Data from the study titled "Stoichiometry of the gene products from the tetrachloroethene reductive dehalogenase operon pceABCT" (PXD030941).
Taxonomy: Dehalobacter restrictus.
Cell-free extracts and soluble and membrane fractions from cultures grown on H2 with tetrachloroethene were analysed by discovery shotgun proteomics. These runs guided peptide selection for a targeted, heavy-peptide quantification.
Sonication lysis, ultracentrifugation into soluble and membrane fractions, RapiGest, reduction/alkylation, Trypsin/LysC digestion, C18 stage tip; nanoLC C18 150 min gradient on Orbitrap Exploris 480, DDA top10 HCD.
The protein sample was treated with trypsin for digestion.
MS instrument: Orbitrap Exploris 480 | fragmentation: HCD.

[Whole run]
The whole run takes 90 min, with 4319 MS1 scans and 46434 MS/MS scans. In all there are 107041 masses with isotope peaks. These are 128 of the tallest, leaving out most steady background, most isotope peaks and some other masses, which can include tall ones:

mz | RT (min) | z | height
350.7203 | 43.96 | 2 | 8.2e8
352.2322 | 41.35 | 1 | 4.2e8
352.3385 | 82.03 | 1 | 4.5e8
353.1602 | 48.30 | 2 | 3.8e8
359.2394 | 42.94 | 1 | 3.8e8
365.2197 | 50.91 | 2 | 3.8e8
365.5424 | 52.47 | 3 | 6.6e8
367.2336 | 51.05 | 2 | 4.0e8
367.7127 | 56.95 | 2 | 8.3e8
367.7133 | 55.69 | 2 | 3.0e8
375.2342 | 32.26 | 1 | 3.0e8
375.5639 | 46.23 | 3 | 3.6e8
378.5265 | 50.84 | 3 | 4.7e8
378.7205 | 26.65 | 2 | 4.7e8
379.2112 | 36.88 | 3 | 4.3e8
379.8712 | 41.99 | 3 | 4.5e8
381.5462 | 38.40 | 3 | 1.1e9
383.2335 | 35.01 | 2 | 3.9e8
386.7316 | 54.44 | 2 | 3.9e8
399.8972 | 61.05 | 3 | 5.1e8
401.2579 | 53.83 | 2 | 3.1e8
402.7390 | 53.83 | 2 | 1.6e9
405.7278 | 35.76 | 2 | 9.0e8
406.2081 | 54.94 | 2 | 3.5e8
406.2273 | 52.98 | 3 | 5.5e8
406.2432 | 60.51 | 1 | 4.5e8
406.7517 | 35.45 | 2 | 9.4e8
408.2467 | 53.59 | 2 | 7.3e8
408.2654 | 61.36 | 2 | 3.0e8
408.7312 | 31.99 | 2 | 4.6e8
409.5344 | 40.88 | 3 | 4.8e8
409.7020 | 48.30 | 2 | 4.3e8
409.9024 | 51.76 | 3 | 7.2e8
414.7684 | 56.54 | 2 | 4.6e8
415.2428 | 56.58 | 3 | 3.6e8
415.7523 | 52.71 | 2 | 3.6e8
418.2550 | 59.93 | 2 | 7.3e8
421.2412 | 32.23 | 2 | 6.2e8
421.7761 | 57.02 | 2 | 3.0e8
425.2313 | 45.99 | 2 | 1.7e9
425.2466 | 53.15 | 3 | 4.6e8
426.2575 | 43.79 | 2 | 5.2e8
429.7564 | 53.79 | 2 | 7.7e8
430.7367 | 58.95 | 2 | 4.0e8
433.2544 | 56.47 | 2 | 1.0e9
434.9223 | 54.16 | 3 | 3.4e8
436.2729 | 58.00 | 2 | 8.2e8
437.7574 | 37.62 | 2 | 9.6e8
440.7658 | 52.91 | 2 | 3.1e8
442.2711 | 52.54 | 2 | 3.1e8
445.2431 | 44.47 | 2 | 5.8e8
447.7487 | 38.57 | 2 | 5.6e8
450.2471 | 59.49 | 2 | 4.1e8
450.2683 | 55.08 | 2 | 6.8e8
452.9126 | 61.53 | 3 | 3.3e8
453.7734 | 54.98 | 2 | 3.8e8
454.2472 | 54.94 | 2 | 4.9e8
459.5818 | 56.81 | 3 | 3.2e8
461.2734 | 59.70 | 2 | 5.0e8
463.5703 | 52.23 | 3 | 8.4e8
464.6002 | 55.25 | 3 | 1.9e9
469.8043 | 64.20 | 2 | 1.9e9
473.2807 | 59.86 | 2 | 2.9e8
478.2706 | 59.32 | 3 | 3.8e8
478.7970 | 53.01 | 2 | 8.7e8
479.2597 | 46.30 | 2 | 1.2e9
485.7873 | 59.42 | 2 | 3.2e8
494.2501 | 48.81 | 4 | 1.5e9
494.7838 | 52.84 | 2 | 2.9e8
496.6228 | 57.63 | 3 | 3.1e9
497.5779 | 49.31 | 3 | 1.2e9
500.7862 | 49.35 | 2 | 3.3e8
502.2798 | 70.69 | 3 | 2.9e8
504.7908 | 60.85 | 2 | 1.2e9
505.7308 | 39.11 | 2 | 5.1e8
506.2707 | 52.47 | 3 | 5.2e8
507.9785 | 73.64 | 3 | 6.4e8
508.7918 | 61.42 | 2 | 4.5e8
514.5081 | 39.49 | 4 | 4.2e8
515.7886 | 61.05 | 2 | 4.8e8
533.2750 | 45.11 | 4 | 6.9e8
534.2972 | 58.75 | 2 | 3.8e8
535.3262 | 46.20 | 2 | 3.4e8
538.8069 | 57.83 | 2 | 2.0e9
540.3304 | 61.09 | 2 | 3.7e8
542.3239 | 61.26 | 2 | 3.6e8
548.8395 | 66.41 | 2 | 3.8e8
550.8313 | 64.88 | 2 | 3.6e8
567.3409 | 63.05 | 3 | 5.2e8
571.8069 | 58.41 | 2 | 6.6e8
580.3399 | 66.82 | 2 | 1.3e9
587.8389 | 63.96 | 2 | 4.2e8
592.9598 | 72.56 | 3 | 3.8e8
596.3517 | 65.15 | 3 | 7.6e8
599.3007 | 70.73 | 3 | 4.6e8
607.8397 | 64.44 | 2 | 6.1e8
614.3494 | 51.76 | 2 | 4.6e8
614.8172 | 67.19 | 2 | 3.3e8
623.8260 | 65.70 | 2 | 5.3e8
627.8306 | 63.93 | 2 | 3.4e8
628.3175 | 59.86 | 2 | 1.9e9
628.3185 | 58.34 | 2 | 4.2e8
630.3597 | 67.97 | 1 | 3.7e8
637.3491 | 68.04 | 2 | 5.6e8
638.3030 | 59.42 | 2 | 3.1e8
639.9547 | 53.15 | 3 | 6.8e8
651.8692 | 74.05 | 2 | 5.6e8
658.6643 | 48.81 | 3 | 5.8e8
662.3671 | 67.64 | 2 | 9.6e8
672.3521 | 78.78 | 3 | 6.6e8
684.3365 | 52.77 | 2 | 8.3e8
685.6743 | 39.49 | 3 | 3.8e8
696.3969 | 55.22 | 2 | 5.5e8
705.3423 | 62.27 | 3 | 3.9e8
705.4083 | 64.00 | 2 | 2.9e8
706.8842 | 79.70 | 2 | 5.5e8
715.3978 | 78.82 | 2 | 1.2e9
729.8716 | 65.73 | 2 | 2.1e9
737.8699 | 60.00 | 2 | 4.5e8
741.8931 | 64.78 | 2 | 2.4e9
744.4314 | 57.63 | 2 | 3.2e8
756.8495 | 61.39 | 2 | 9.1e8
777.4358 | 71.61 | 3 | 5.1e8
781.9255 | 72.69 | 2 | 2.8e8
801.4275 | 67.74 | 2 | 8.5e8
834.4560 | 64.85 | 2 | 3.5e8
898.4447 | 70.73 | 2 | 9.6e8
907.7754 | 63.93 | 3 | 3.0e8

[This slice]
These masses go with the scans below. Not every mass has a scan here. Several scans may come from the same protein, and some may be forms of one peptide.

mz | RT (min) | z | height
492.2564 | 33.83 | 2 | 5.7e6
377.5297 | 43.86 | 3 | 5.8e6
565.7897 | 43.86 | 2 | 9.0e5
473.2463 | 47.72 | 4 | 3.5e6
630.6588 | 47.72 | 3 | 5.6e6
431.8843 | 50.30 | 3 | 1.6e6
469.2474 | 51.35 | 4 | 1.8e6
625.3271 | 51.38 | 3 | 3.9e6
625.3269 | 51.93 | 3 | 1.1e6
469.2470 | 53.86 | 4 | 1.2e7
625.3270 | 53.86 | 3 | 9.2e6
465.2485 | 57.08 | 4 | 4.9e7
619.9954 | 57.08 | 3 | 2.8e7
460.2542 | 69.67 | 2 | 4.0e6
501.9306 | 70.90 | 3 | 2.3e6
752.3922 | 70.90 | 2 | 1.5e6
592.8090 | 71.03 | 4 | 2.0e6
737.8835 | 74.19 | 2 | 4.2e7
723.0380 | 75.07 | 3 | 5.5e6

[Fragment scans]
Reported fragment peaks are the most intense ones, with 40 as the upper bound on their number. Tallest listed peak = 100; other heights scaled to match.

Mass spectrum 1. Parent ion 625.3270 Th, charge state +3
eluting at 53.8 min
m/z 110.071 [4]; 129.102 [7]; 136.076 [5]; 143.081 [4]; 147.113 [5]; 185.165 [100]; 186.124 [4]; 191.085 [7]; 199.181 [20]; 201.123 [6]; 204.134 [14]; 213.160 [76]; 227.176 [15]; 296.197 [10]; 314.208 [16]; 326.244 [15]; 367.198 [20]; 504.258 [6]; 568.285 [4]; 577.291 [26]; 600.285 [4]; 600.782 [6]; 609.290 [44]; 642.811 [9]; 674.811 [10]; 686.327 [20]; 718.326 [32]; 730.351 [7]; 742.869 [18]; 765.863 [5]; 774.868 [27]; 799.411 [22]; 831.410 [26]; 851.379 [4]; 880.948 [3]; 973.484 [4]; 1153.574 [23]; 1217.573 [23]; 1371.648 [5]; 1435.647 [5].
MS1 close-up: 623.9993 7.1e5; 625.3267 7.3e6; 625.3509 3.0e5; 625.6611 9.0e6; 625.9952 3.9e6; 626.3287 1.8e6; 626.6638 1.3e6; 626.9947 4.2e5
Peak annotations: 110.071 (immonium H), 129.102 (y1-18), 136.076 (immonium Y), 147.113 (y1), 185.165 (a2), 186.124 (y2-18), 199.181 (IL-28 internal), 201.123 (LS internal), 204.134 (y2), 213.160 (b2), 227.176 (IL internal), 296.197 (ILS-18 internal), 314.208 (ILS internal), 326.244 (b3), 367.198 (y3), 504.258 (y4), 577.291 (y10-64^2), 600.285 (y10-18^2), 600.782 (y10-17^2), 609.290 (y10^2), 642.811 (y11-64^2), 674.811 (y11^2), 686.327 (y12-64^2), 718.326 (y12^2), 730.351 (y6), 742.869 (y13-64^2), 765.863 (y13-18^2), 774.868 (y13^2), 799.411 (y14-64^2), 831.410 (y14^2), 880.948 (y15^2), 973.484 (y8), 1153.574 (y10-64), 1217.573 (y10), 1371.648 (y12-64), 1435.647 (y12)
First choice: IVILSMPM[+15.9949]SRPEHYGK
Chance of being right: 0.99

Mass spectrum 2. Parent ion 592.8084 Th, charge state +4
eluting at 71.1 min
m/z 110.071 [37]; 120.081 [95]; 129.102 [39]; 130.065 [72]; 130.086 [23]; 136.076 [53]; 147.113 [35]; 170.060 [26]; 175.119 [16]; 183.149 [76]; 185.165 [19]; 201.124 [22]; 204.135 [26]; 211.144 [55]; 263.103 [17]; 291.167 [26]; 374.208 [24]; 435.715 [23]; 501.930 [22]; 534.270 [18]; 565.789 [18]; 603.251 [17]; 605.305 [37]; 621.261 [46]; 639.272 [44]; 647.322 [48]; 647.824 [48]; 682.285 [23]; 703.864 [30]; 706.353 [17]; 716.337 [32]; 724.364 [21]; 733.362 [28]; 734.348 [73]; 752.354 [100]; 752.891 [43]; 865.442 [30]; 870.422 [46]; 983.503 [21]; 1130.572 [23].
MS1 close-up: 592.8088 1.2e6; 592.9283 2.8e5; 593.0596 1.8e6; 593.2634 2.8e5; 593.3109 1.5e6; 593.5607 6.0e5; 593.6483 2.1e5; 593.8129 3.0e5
Peak annotations: 110.071 (immonium H), 120.081 (immonium F), 129.102 (y1-18), 130.086 (y1-17), 136.076 (immonium Y), 147.113 (y1), 183.149 (IP-28 internal), 201.124 (SL internal), 204.135 (y2), 211.144 (IP internal), 291.167 (y3), 374.208 (PLY internal), 435.715 (y8^2), 501.930 (y13^3), 534.270 (y5), 565.789 (y10^2), 605.305 (y6), 621.261 (b6-18), 639.272 (b6), 647.322 (y11^2), 647.824 (y11^2+i), 703.864 (y12^2), 716.337 (y7-17), 724.364 (a7), 733.362 (y7), 734.348 (b7-18), 752.354 (b7), 865.442 (b8), 870.422 (y8), 983.503 (y9), 1130.572 (y10)
First choice: ELDHGSLIPLYFLHQAGWSGK
Chance of being right: 0.99

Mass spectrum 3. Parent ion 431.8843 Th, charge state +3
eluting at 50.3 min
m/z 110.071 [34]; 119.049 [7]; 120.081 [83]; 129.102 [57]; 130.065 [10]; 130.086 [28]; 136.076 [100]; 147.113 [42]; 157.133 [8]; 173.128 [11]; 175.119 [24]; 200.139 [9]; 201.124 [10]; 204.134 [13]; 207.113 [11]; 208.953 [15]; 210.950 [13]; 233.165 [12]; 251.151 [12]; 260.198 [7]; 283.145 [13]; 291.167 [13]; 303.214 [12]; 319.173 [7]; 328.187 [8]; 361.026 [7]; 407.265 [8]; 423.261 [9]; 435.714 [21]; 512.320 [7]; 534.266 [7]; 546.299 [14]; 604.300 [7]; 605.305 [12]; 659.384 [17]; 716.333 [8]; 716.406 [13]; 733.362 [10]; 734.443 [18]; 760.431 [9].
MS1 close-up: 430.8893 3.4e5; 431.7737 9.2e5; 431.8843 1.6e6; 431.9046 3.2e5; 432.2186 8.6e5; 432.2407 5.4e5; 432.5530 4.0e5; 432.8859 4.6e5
Against scan 2, the neutral mass is about 1074.57 Da lighter. Shared peaks include that scan's y1, y2, y3, y5, y6, y7 and y8^2.
Peak annotations: 110.071 (immonium H), 120.081 (immonium F), 129.102 (y1-18), 130.086 (y1-17), 136.076 (immonium Y), 147.113 (y1), 204.134 (y2), 251.151 (LH internal), 283.145 (a2), 291.167 (y3), 435.714 (y8^2), 534.266 (y5), 605.305 (y6), 716.333 (y7-17), 733.362 (y7)
First choice: YFLHQAGWSGK
Chance of being right: 0.99

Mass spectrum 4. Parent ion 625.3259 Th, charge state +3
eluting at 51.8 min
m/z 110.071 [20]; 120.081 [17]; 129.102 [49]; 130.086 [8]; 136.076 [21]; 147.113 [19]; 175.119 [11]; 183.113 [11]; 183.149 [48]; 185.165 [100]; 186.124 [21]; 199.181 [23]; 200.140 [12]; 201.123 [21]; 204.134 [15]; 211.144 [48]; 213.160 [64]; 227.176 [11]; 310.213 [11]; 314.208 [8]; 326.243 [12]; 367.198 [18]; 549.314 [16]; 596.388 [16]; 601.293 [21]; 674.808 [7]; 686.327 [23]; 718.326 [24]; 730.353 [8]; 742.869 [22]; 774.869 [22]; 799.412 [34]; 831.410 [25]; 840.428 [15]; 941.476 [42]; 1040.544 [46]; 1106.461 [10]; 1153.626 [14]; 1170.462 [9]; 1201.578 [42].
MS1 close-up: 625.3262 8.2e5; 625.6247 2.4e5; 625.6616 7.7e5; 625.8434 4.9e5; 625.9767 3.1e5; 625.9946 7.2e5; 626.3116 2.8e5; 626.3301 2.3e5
The same precursor as scan 1, but 2 min earlier. A modification may sit on another residue here, which would move the fragments between the two sites. The peaks in common include scan 1's y1, y2, y3, y6, y11^2, y12^2, y13^2 and y14^2.
Peak annotations: 110.071 (immonium H), 129.102 (y1-18), 130.086 (y1-17), 136.076 (immonium Y), 147.113 (y1), 183.113 (LS-18 internal), 185.165 (a2), 186.124 (y2-18), 199.181 (IL-28 internal), 201.123 (LS internal), 204.134 (y2), 213.160 (b2), 227.176 (IL internal), 314.208 (ILS internal), 326.243 (b3), 367.198 (y3), 601.293 (y10^2), 674.808 (y11^2), 686.327 (y12-64^2), 718.326 (y12^2), 730.353 (y6), 742.869 (y13-64^2), 774.869 (y13^2), 799.412 (y14-64^2), 831.410 (y14^2), 1201.578 (y10)
First choice: IVILSM[+15.9949]PMSRPEHYGK
Chance of being right: 0.99

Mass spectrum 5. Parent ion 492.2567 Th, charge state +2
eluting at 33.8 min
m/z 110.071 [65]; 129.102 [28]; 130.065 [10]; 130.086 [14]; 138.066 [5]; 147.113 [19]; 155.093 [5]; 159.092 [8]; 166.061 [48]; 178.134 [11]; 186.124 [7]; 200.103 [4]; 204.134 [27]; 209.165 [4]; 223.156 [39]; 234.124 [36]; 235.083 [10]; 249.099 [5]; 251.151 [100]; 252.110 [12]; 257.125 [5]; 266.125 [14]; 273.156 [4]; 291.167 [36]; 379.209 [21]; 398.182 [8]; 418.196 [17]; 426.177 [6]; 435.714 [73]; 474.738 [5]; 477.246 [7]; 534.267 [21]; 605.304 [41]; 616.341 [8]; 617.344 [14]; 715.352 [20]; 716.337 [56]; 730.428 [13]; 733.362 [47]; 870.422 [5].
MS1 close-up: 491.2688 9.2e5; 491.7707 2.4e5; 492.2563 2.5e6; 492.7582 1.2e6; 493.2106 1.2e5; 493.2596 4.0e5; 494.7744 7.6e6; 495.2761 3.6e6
Compared with scan 3, the neutral mass is about 310.13 Da lighter. The peaks in common include scan 3's y1, y2, y3, y5, y6, y7 and y8^2.
Peak annotations: 110.071 (immonium H), 129.102 (y1-18), 130.086 (y1-17), 147.113 (y1), 159.092 (immonium W), 186.124 (y2-18), 200.103 (QA internal), 204.134 (y2), 223.156 (a2), 251.151 (b2), 257.125 (QAG internal), 266.125 (HQ internal), 273.156 (y3-18), 291.167 (y3), 379.209 (b3), 435.714 (y8^2), 477.246 (y4), 534.267 (y5), 605.304 (y6), 715.352 (y7-18), 716.337 (y7-17), 733.362 (y7), 870.422 (y8)
First choice: LHQAGWSGK
Chance of being right: 0.99

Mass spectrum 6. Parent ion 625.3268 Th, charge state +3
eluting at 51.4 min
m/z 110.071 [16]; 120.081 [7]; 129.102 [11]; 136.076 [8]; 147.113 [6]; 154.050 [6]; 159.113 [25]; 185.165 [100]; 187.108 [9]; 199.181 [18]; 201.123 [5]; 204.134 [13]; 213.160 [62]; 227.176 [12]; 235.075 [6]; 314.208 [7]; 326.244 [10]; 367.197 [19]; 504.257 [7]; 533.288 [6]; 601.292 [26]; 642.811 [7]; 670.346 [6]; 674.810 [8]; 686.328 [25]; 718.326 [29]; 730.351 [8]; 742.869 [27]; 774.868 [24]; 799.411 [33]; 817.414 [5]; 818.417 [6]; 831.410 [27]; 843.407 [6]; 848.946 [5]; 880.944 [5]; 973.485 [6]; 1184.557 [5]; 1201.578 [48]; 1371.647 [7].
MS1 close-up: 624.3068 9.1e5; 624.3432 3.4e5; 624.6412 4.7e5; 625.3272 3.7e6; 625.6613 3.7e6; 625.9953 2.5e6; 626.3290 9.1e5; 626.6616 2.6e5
The same precursor as scan 1, but 2 min earlier. A modification may sit on another residue here, which would move the fragments between the two sites. Shared peaks include scan 1's y4, y6, y8, y11^2, y12^2, y13^2, y14^2 and y15^2.
Peak annotations: 110.071 (immonium H), 129.102 (y1-18), 136.076 (immonium Y), 147.113 (y1), 185.165 (a2), 187.108 (y2-17), 199.181 (IL-28 internal), 201.123 (LS internal), 204.134 (y2), 213.160 (b2), 227.176 (IL internal), 235.075 (SM[+15.9949] internal), 314.208 (ILS internal), 326.244 (b3), 367.197 (y3), 504.257 (y4), 601.292 (y10^2), 642.811 (y11-64^2), 674.810 (y11^2), 686.328 (y12-64^2), 718.326 (y12^2), 730.351 (y6), 742.869 (y13-64^2), 774.868 (y13^2), 799.411 (y14-64^2), 831.410 (y14^2), 848.946 (y15-64^2), 880.944 (y15^2), 973.485 (y8), 1184.557 (y10-17), 1201.578 (y10), 1371.647 (y12-64)
First choice: IVILSM[+15.9949]PMSRPEHYGK
Chance of being right: 0.99

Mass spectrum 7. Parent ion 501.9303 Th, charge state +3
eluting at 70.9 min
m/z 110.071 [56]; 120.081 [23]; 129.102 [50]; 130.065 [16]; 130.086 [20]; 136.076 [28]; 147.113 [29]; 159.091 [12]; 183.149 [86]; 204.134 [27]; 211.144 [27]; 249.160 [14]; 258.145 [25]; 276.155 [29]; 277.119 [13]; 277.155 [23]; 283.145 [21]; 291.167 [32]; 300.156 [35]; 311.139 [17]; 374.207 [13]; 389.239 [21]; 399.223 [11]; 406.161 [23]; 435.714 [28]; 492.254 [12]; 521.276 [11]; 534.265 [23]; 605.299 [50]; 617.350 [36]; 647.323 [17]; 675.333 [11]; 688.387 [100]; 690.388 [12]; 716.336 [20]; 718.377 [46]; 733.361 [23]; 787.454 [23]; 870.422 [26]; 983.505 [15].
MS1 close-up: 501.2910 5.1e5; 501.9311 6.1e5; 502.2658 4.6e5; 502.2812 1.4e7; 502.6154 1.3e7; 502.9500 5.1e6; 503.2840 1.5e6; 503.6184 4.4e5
Against scan 3, this peptide measures about 210.14 Da heavier. Recurring here: scan 3's y1, y2, y3, y5, y6, y7 and y8^2.
Peak annotations: 110.071 (immonium H), 120.081 (immonium F), 129.102 (y1-18), 130.086 (y1-17), 136.076 (immonium Y), 147.113 (y1), 159.091 (immonium W), 183.149 (a2), 204.134 (y2), 211.144 (b2), 249.160 (LY-28 internal), 277.155 (LY internal), 283.145 (YF-28 internal), 291.167 (y3), 311.139 (YF internal), 374.207 (b3), 435.714 (y8^2), 492.254 (y9^2), 521.276 (b4), 534.265 (y5), 605.299 (y6), 647.323 (y11^2), 716.336 (y7-17), 733.361 (y7), 870.422 (y8), 983.505 (y9)
First choice: PLYFLHQAGWSGK
Chance of being right: 0.99

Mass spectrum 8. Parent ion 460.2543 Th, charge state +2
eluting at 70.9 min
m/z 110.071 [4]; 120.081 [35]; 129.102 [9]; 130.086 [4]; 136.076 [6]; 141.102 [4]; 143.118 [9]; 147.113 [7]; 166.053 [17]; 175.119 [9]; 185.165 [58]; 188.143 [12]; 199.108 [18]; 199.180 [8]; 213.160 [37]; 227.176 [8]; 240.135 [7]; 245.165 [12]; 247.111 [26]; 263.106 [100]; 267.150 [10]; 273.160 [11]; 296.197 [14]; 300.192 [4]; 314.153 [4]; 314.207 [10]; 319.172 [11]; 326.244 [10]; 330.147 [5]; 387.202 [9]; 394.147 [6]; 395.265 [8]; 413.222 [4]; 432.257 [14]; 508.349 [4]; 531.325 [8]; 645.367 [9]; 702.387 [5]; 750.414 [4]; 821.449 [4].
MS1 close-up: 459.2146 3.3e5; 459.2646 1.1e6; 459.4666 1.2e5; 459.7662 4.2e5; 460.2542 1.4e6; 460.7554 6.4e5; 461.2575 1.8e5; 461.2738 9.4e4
Compared with scan 1, this peptide measures about 954.47 Da lighter. The peaks in common include that scan's b2 and b3. Moved by the same mass: that scan's y10 to 263.106 (y2 here).
Peak annotations: 166.053 (y1), 185.165 (a2), 199.108 (y2-64), 199.180 (IL-28 internal), 213.160 (b2), 227.176 (IL internal), 263.106 (y2), 296.197 (ILS-18 internal), 314.207 (ILS internal), 326.244 (b3), 330.147 (y3-64), 394.147 (y3), 508.349 (b5-18)
First choice: IVILSMPM[+15.9949]
Chance of being right: 0.98

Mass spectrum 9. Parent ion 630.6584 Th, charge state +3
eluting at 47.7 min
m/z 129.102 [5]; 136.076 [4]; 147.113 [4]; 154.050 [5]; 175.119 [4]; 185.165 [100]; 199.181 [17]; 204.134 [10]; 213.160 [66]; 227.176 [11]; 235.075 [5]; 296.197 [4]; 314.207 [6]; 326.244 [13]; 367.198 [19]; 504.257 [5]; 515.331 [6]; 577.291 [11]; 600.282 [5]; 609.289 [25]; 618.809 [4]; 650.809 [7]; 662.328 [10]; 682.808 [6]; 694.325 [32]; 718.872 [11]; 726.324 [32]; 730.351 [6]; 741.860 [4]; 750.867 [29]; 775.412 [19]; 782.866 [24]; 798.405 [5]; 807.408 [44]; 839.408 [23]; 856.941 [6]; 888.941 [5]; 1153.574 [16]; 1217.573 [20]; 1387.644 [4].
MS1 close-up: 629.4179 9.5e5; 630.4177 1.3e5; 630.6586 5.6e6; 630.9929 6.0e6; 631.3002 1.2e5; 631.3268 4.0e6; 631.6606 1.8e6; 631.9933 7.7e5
Against scan 1, the neutral mass is about 15.99 Da heavier. Recurring here: that scan's b3, y1, y2, y3, y4, y6, y10 and y10^2. Moved by the same mass, divided by the ion's charge: that scan's y11^2 to 682.808, y12^2 to 726.324, y13^2 to 782.866, y14^2 to 839.408, y15^2 to 888.941.
Peak annotations: 129.102 (y1-18), 136.076 (immonium Y), 147.113 (y1), 185.165 (a2), 199.181 (IL-28 internal), 204.134 (y2), 213.160 (b2), 227.176 (IL internal), 235.075 (SM[+15.9949] internal), 296.197 (ILS-18 internal), 314.207 (ILS internal), 326.244 (b3), 367.198 (y3), 504.257 (y4), 577.291 (y10-64^2), 600.282 (y10-18^2), 609.289 (y10^2), 650.809 (y11-64^2), 682.808 (y11^2), 694.325 (y12-64^2), 726.324 (y12^2), 730.351 (y6), 750.867 (y13-64^2), 782.866 (y13^2), 807.408 (y14-64^2), 839.408 (y14^2), 856.941 (y15-64^2), 888.941 (y15^2), 1153.574 (y10-64), 1217.573 (y10), 1387.644 (y12-64)
First choice: IVILSM[+15.9949]PM[+15.9949]SRPEHYGK
Chance of being right: 0.99

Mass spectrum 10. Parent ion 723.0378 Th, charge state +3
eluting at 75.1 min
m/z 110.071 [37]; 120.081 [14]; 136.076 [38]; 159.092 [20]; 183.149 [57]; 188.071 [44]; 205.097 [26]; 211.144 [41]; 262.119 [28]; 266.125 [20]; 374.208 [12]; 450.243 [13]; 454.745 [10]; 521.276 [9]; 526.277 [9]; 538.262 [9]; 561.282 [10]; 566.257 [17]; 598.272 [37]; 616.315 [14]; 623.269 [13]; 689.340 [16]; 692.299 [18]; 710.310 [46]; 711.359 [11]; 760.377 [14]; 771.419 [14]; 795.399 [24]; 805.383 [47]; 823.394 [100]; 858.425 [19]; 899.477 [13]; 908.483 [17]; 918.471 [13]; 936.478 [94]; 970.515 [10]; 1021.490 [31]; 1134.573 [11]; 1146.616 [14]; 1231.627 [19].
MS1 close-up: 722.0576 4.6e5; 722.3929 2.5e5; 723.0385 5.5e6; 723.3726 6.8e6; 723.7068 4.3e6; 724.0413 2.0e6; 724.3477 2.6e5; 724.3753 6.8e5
Peak annotations: 110.071 (immonium H), 120.081 (immonium F), 136.076 (immonium Y), 159.092 (immonium W), 183.149 (IP-28 internal), 205.097 (y1), 211.144 (IP internal), 262.119 (y2), 266.125 (HQ internal), 374.208 (PLY internal), 450.243 (LHQA internal), 521.276 (PLYF internal), 526.277 (FLHQ internal), 538.262 (a5), 561.282 (YFLH internal), 566.257 (b5), 598.272 (y5), 616.315 (y10^2), 692.299 (b7-18), 710.310 (b7), 711.359 (y6), 771.419 (PLYFLH internal), 795.399 (a8), 805.383 (b8-18), 823.394 (b8), 858.425 (y7), 908.483 (a9), 918.471 (b9-18), 936.478 (b9), 1021.490 (y8), 1134.573 (y9), 1146.616 (b11), 1231.627 (y10)
First choice: AELDHGSLIPLYFLHQAGW
Chance of being right: 0.99

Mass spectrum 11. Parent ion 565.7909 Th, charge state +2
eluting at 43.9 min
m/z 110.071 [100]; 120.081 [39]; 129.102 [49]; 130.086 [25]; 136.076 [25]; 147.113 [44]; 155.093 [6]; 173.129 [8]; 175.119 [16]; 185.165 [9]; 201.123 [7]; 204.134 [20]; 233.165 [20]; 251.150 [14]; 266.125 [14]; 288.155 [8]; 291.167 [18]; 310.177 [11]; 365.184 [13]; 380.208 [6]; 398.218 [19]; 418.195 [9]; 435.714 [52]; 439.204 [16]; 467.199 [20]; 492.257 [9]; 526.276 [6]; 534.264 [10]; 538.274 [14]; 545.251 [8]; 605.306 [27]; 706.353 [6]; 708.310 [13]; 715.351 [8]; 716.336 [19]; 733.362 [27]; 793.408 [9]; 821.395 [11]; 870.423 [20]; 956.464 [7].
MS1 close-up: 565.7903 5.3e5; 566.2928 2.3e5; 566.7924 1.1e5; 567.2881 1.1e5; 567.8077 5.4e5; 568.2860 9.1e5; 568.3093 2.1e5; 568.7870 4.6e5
Against scan 5, the neutral mass is about 147.07 Da heavier. Shared peaks include that scan's y1, y2, y3, y5, y6, y7, y8 and y8^2. Shifted by that mass: scan 5's b2 to 398.218 (b3 here), b3 to 526.276 (b4 here).
Peak annotations: 110.071 (immonium H), 120.081 (immonium F), 129.102 (y1-18), 130.086 (y1-17), 147.113 (y1), 204.134 (y2), 233.165 (a2), 251.150 (LH internal), 266.125 (HQ internal), 291.167 (y3), 380.208 (b3-18), 398.218 (b3), 435.714 (y8^2), 492.257 (y9^2), 526.276 (b4), 534.264 (y5), 605.306 (y6), 715.351 (y7-18), 716.336 (y7-17), 733.362 (y7), 870.423 (y8)
First choice: FLHQAGWSGK
Chance of being right: 0.99

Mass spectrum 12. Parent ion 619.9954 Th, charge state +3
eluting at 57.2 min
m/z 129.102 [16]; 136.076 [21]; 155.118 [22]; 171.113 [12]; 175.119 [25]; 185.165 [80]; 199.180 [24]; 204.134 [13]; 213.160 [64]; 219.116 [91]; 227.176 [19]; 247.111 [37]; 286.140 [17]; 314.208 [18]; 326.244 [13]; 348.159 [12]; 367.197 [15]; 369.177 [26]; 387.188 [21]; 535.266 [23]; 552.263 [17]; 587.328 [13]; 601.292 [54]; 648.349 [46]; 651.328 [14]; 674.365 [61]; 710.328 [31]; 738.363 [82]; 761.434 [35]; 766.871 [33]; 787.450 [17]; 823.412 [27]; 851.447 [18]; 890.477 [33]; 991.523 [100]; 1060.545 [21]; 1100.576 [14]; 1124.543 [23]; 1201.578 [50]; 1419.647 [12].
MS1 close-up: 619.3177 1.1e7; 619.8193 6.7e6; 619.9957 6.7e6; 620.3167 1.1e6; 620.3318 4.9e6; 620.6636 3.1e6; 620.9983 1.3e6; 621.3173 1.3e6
Compared with scan 4, this peptide measures about 15.99 Da lighter. The peaks in common include scan 4's b2, b3, y2, y3, y10 and y10^2. Moved by the same mass, divided by the ion's charge: scan 4's y12^2 to 710.328, y13^2 to 766.871, y14^2 to 823.412.
Peak annotations: 129.102 (y1-18), 136.076 (immonium Y), 185.165 (a2), 204.134 (y2), 213.160 (b2), 314.208 (ILS internal), 326.244 (b3), 367.197 (y3), 601.292 (y10^2), 710.328 (y12^2), 766.871 (y13^2), 823.412 (y14^2), 1201.578 (y10), 1419.647 (y12)
First choice: IVILSMPMSRPEHYGK
Chance of being right: 0.90
Probable co-eluting peptide: IGDTISVM[+15.9949]VMR, 2+, precursor 619.32. Ions: 171.113 (b2), 175.119 (y1), 286.140 (b3), 387.188 (b4), 552.263 (y4), 651.328 (y5), 738.363 (y6), 851.447 (y7), 1124.543 (y10)

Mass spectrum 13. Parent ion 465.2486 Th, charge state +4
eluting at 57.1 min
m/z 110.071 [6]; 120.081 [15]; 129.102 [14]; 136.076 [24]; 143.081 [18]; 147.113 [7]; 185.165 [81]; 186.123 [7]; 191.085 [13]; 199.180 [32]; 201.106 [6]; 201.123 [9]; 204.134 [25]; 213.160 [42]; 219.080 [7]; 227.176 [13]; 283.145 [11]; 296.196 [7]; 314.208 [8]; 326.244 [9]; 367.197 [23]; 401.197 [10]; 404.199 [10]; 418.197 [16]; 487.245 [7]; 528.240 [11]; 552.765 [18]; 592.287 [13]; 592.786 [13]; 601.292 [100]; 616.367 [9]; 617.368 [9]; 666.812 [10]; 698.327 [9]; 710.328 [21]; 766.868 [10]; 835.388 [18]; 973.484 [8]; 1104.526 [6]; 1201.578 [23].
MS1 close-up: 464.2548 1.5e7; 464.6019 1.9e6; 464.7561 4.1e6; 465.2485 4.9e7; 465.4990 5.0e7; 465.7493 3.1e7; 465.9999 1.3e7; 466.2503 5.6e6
The same neutral mass as scan 12, at another charge and at about the same time. The peaks in common include that scan's b2, b3, y2, y3, y10, y10^2, y12^2 and y13^2.
Peak annotations: 110.071 (immonium H), 129.102 (y1-18), 136.076 (immonium Y), 147.113 (y1), 185.165 (a2), 186.123 (y2-18), 191.085 (SM-28 internal), 199.180 (IL-28 internal), 201.123 (LS internal), 204.134 (y2), 213.160 (b2), 219.080 (SM internal), 227.176 (IL internal), 296.196 (ILS-18 internal), 314.208 (ILS internal), 326.244 (b3), 367.197 (y3), 401.197 (y10^3), 487.245 (y8^2), 552.765 (y9^2), 592.287 (y10-18^2), 592.786 (y10-18^2+i), 601.292 (y10^2), 666.812 (y11^2), 698.327 (PMSRPE internal), 710.328 (y12^2), 766.868 (y13^2), 973.484 (y8), 1104.526 (y9), 1201.578 (y10)
First choice: IVILSMPMSRPEHYGK
Chance of being right: 0.99

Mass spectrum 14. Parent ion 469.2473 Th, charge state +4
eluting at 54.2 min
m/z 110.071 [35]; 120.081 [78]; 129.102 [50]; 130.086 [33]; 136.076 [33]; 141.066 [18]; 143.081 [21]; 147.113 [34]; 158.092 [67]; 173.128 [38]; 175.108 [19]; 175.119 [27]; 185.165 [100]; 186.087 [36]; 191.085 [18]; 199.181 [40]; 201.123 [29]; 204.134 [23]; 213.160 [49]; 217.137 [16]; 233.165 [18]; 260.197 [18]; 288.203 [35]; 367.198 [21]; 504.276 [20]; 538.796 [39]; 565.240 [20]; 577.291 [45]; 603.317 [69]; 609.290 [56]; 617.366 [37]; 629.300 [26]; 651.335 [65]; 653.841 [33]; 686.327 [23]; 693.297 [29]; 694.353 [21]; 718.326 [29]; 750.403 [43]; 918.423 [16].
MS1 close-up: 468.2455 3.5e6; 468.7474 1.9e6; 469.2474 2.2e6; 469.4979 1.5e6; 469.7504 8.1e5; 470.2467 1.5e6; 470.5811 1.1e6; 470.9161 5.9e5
The same neutral mass as scan 1, at another charge and at about the same time. Recurring here: scan 1's b2, y1, y2, y3, y10^2 and y12^2.
Peak annotations: 110.071 (immonium H), 129.102 (y1-18), 130.086 (y1-17), 136.076 (immonium Y), 147.113 (y1), 185.165 (a2), 204.134 (y2), 213.160 (b2), 367.198 (y3), 577.291 (y10-64^2), 609.290 (y10^2), 686.327 (y12-64^2), 718.326 (y12^2)
First choice: IVILSMPM[+15.9949]SRPEHYGK
Chance of being right: 0.90

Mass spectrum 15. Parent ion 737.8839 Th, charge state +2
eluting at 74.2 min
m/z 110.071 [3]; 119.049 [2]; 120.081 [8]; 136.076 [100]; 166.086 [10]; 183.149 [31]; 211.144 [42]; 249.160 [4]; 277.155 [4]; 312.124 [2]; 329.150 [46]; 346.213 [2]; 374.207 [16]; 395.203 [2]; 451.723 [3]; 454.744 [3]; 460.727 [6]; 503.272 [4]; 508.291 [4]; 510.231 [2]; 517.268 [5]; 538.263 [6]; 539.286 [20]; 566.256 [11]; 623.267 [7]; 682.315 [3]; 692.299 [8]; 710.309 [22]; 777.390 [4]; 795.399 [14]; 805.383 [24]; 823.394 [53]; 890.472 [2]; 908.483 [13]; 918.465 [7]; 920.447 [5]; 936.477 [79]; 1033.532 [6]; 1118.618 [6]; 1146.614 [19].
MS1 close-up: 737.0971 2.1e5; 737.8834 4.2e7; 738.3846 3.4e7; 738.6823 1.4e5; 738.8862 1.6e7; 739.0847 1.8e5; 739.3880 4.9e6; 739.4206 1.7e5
Relative to scan 10, this peptide measures about 692.34 Da lighter. The peaks in common include scan 10's b5, b7, b8, b9 and b11. Moved by the same mass: scan 10's y7 to 166.086 (y1 here), y8 to 329.150 (y2 here), y10 to 539.286 (y4 here).
Peak annotations: 110.071 (immonium H), 120.081 (immonium F), 136.076 (immonium Y), 166.086 (y1), 183.149 (IP-28 internal), 211.144 (IP internal), 249.160 (LY-28 internal), 277.155 (LY internal), 329.150 (y2), 374.207 (PLY internal), 395.203 (HGSL internal), 517.268 (b10^2), 538.263 (a5), 539.286 (y4), 566.256 (b5), 682.315 (a7), 692.299 (b7-18), 710.309 (b7), 795.399 (a8), 805.383 (b8-18), 823.394 (b8), 908.483 (a9), 918.465 (b9-18), 936.477 (b9), 1033.532 (b10), 1118.618 (a11), 1146.614 (b11)
First choice: AELDHGSLIPLYF
Chance of being right: 0.99

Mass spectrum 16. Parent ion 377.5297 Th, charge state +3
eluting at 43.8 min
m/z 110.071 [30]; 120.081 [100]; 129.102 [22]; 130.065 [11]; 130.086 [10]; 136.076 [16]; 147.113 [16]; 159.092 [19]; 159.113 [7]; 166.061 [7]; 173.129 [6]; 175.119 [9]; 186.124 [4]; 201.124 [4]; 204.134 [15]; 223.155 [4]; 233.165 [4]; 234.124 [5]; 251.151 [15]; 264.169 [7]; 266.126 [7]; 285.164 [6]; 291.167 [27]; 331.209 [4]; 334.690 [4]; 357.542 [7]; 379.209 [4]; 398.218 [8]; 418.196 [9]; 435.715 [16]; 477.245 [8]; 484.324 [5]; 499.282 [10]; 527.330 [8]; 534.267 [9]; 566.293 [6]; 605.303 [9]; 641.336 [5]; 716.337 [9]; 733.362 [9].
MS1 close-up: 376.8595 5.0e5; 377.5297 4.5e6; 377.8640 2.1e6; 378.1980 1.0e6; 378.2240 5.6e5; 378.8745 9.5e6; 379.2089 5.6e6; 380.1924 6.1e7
Same neutral mass as scan 11, at another charge and at about the same time. The peaks in common include that scan's b3, y1, y2, y3, y5, y6, y7 and y8^2.
Peak annotations: 110.071 (immonium H), 120.081 (immonium F), 129.102 (y1-18), 130.086 (y1-17), 147.113 (y1), 159.092 (immonium W), 186.124 (y2-18), 204.134 (y2), 223.155 (LH-28 internal), 233.165 (a2), 251.151 (LH internal), 266.126 (HQ internal), 291.167 (y3), 379.209 (LHQ internal), 398.218 (b3), 435.715 (y8^2), 477.245 (y4), 534.267 (y5), 605.303 (y6), 716.337 (y7-17), 733.362 (y7)
First choice: FLHQAGWSGK
Chance of being right: 0.99

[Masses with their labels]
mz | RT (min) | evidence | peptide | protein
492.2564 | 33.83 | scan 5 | LHQAGWSGK | AMMECR1 domain-containing protein (Q6EXA5)
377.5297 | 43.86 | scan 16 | FLHQAGWSGK | AMMECR1 domain-containing protein (Q6EXA5)
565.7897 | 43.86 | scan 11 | FLHQAGWSGK | AMMECR1 domain-containing protein (Q6EXA5)
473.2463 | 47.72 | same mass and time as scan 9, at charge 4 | IVILSM[+15.9949]PM[+15.9949]SRPEHYGK | AMMECR1 domain-containing protein (Q6EXA5)
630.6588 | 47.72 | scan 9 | IVILSM[+15.9949]PM[+15.9949]SRPEHYGK | AMMECR1 domain-containing protein (Q6EXA5)
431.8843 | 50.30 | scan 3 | YFLHQAGWSGK | AMMECR1 domain-containing protein (Q6EXA5)
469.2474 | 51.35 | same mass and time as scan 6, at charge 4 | IVILSM[+15.9949]PMSRPEHYGK | AMMECR1 domain-containing protein (Q6EXA5)
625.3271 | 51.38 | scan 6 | IVILSM[+15.9949]PMSRPEHYGK | AMMECR1 domain-containing protein (Q6EXA5)
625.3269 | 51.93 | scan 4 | IVILSM[+15.9949]PMSRPEHYGK | AMMECR1 domain-containing protein (Q6EXA5)
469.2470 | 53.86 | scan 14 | IVILSMPM[+15.9949]SRPEHYGK | AMMECR1 domain-containing protein (Q6EXA5)
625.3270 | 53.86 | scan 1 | IVILSMPM[+15.9949]SRPEHYGK | AMMECR1 domain-containing protein (Q6EXA5)
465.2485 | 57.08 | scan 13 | IVILSMPMSRPEHYGK | AMMECR1 domain-containing protein (Q6EXA5)
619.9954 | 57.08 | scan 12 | IVILSMPMSRPEHYGK | AMMECR1 domain-containing protein (Q6EXA5)
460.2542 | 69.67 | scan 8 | IVILSMPM[+15.9949] | AMMECR1 domain-containing protein (Q6EXA5)
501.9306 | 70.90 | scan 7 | PLYFLHQAGWSGK | AMMECR1 domain-containing protein (Q6EXA5)
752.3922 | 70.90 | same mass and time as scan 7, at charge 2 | PLYFLHQAGWSGK | AMMECR1 domain-containing protein (Q6EXA5)
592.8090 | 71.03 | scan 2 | ELDHGSLIPLYFLHQAGWSGK | AMMECR1 domain-containing protein (Q6EXA5)
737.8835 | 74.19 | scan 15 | AELDHGSLIPLYF | AMMECR1 domain-containing protein (Q6EXA5)
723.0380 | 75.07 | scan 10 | AELDHGSLIPLYFLHQAGW | AMMECR1 domain-containing protein (Q6EXA5)

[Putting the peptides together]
- Scans 1, 2, 3, 4, 5, 6, 7, 8, 9, 10, 11, 12, 13, 14, 15 and 16: 9 peptides of AMMECR1 domain-containing protein (Q6EXA5). These scans cover residues 109-146 of its 420 residues.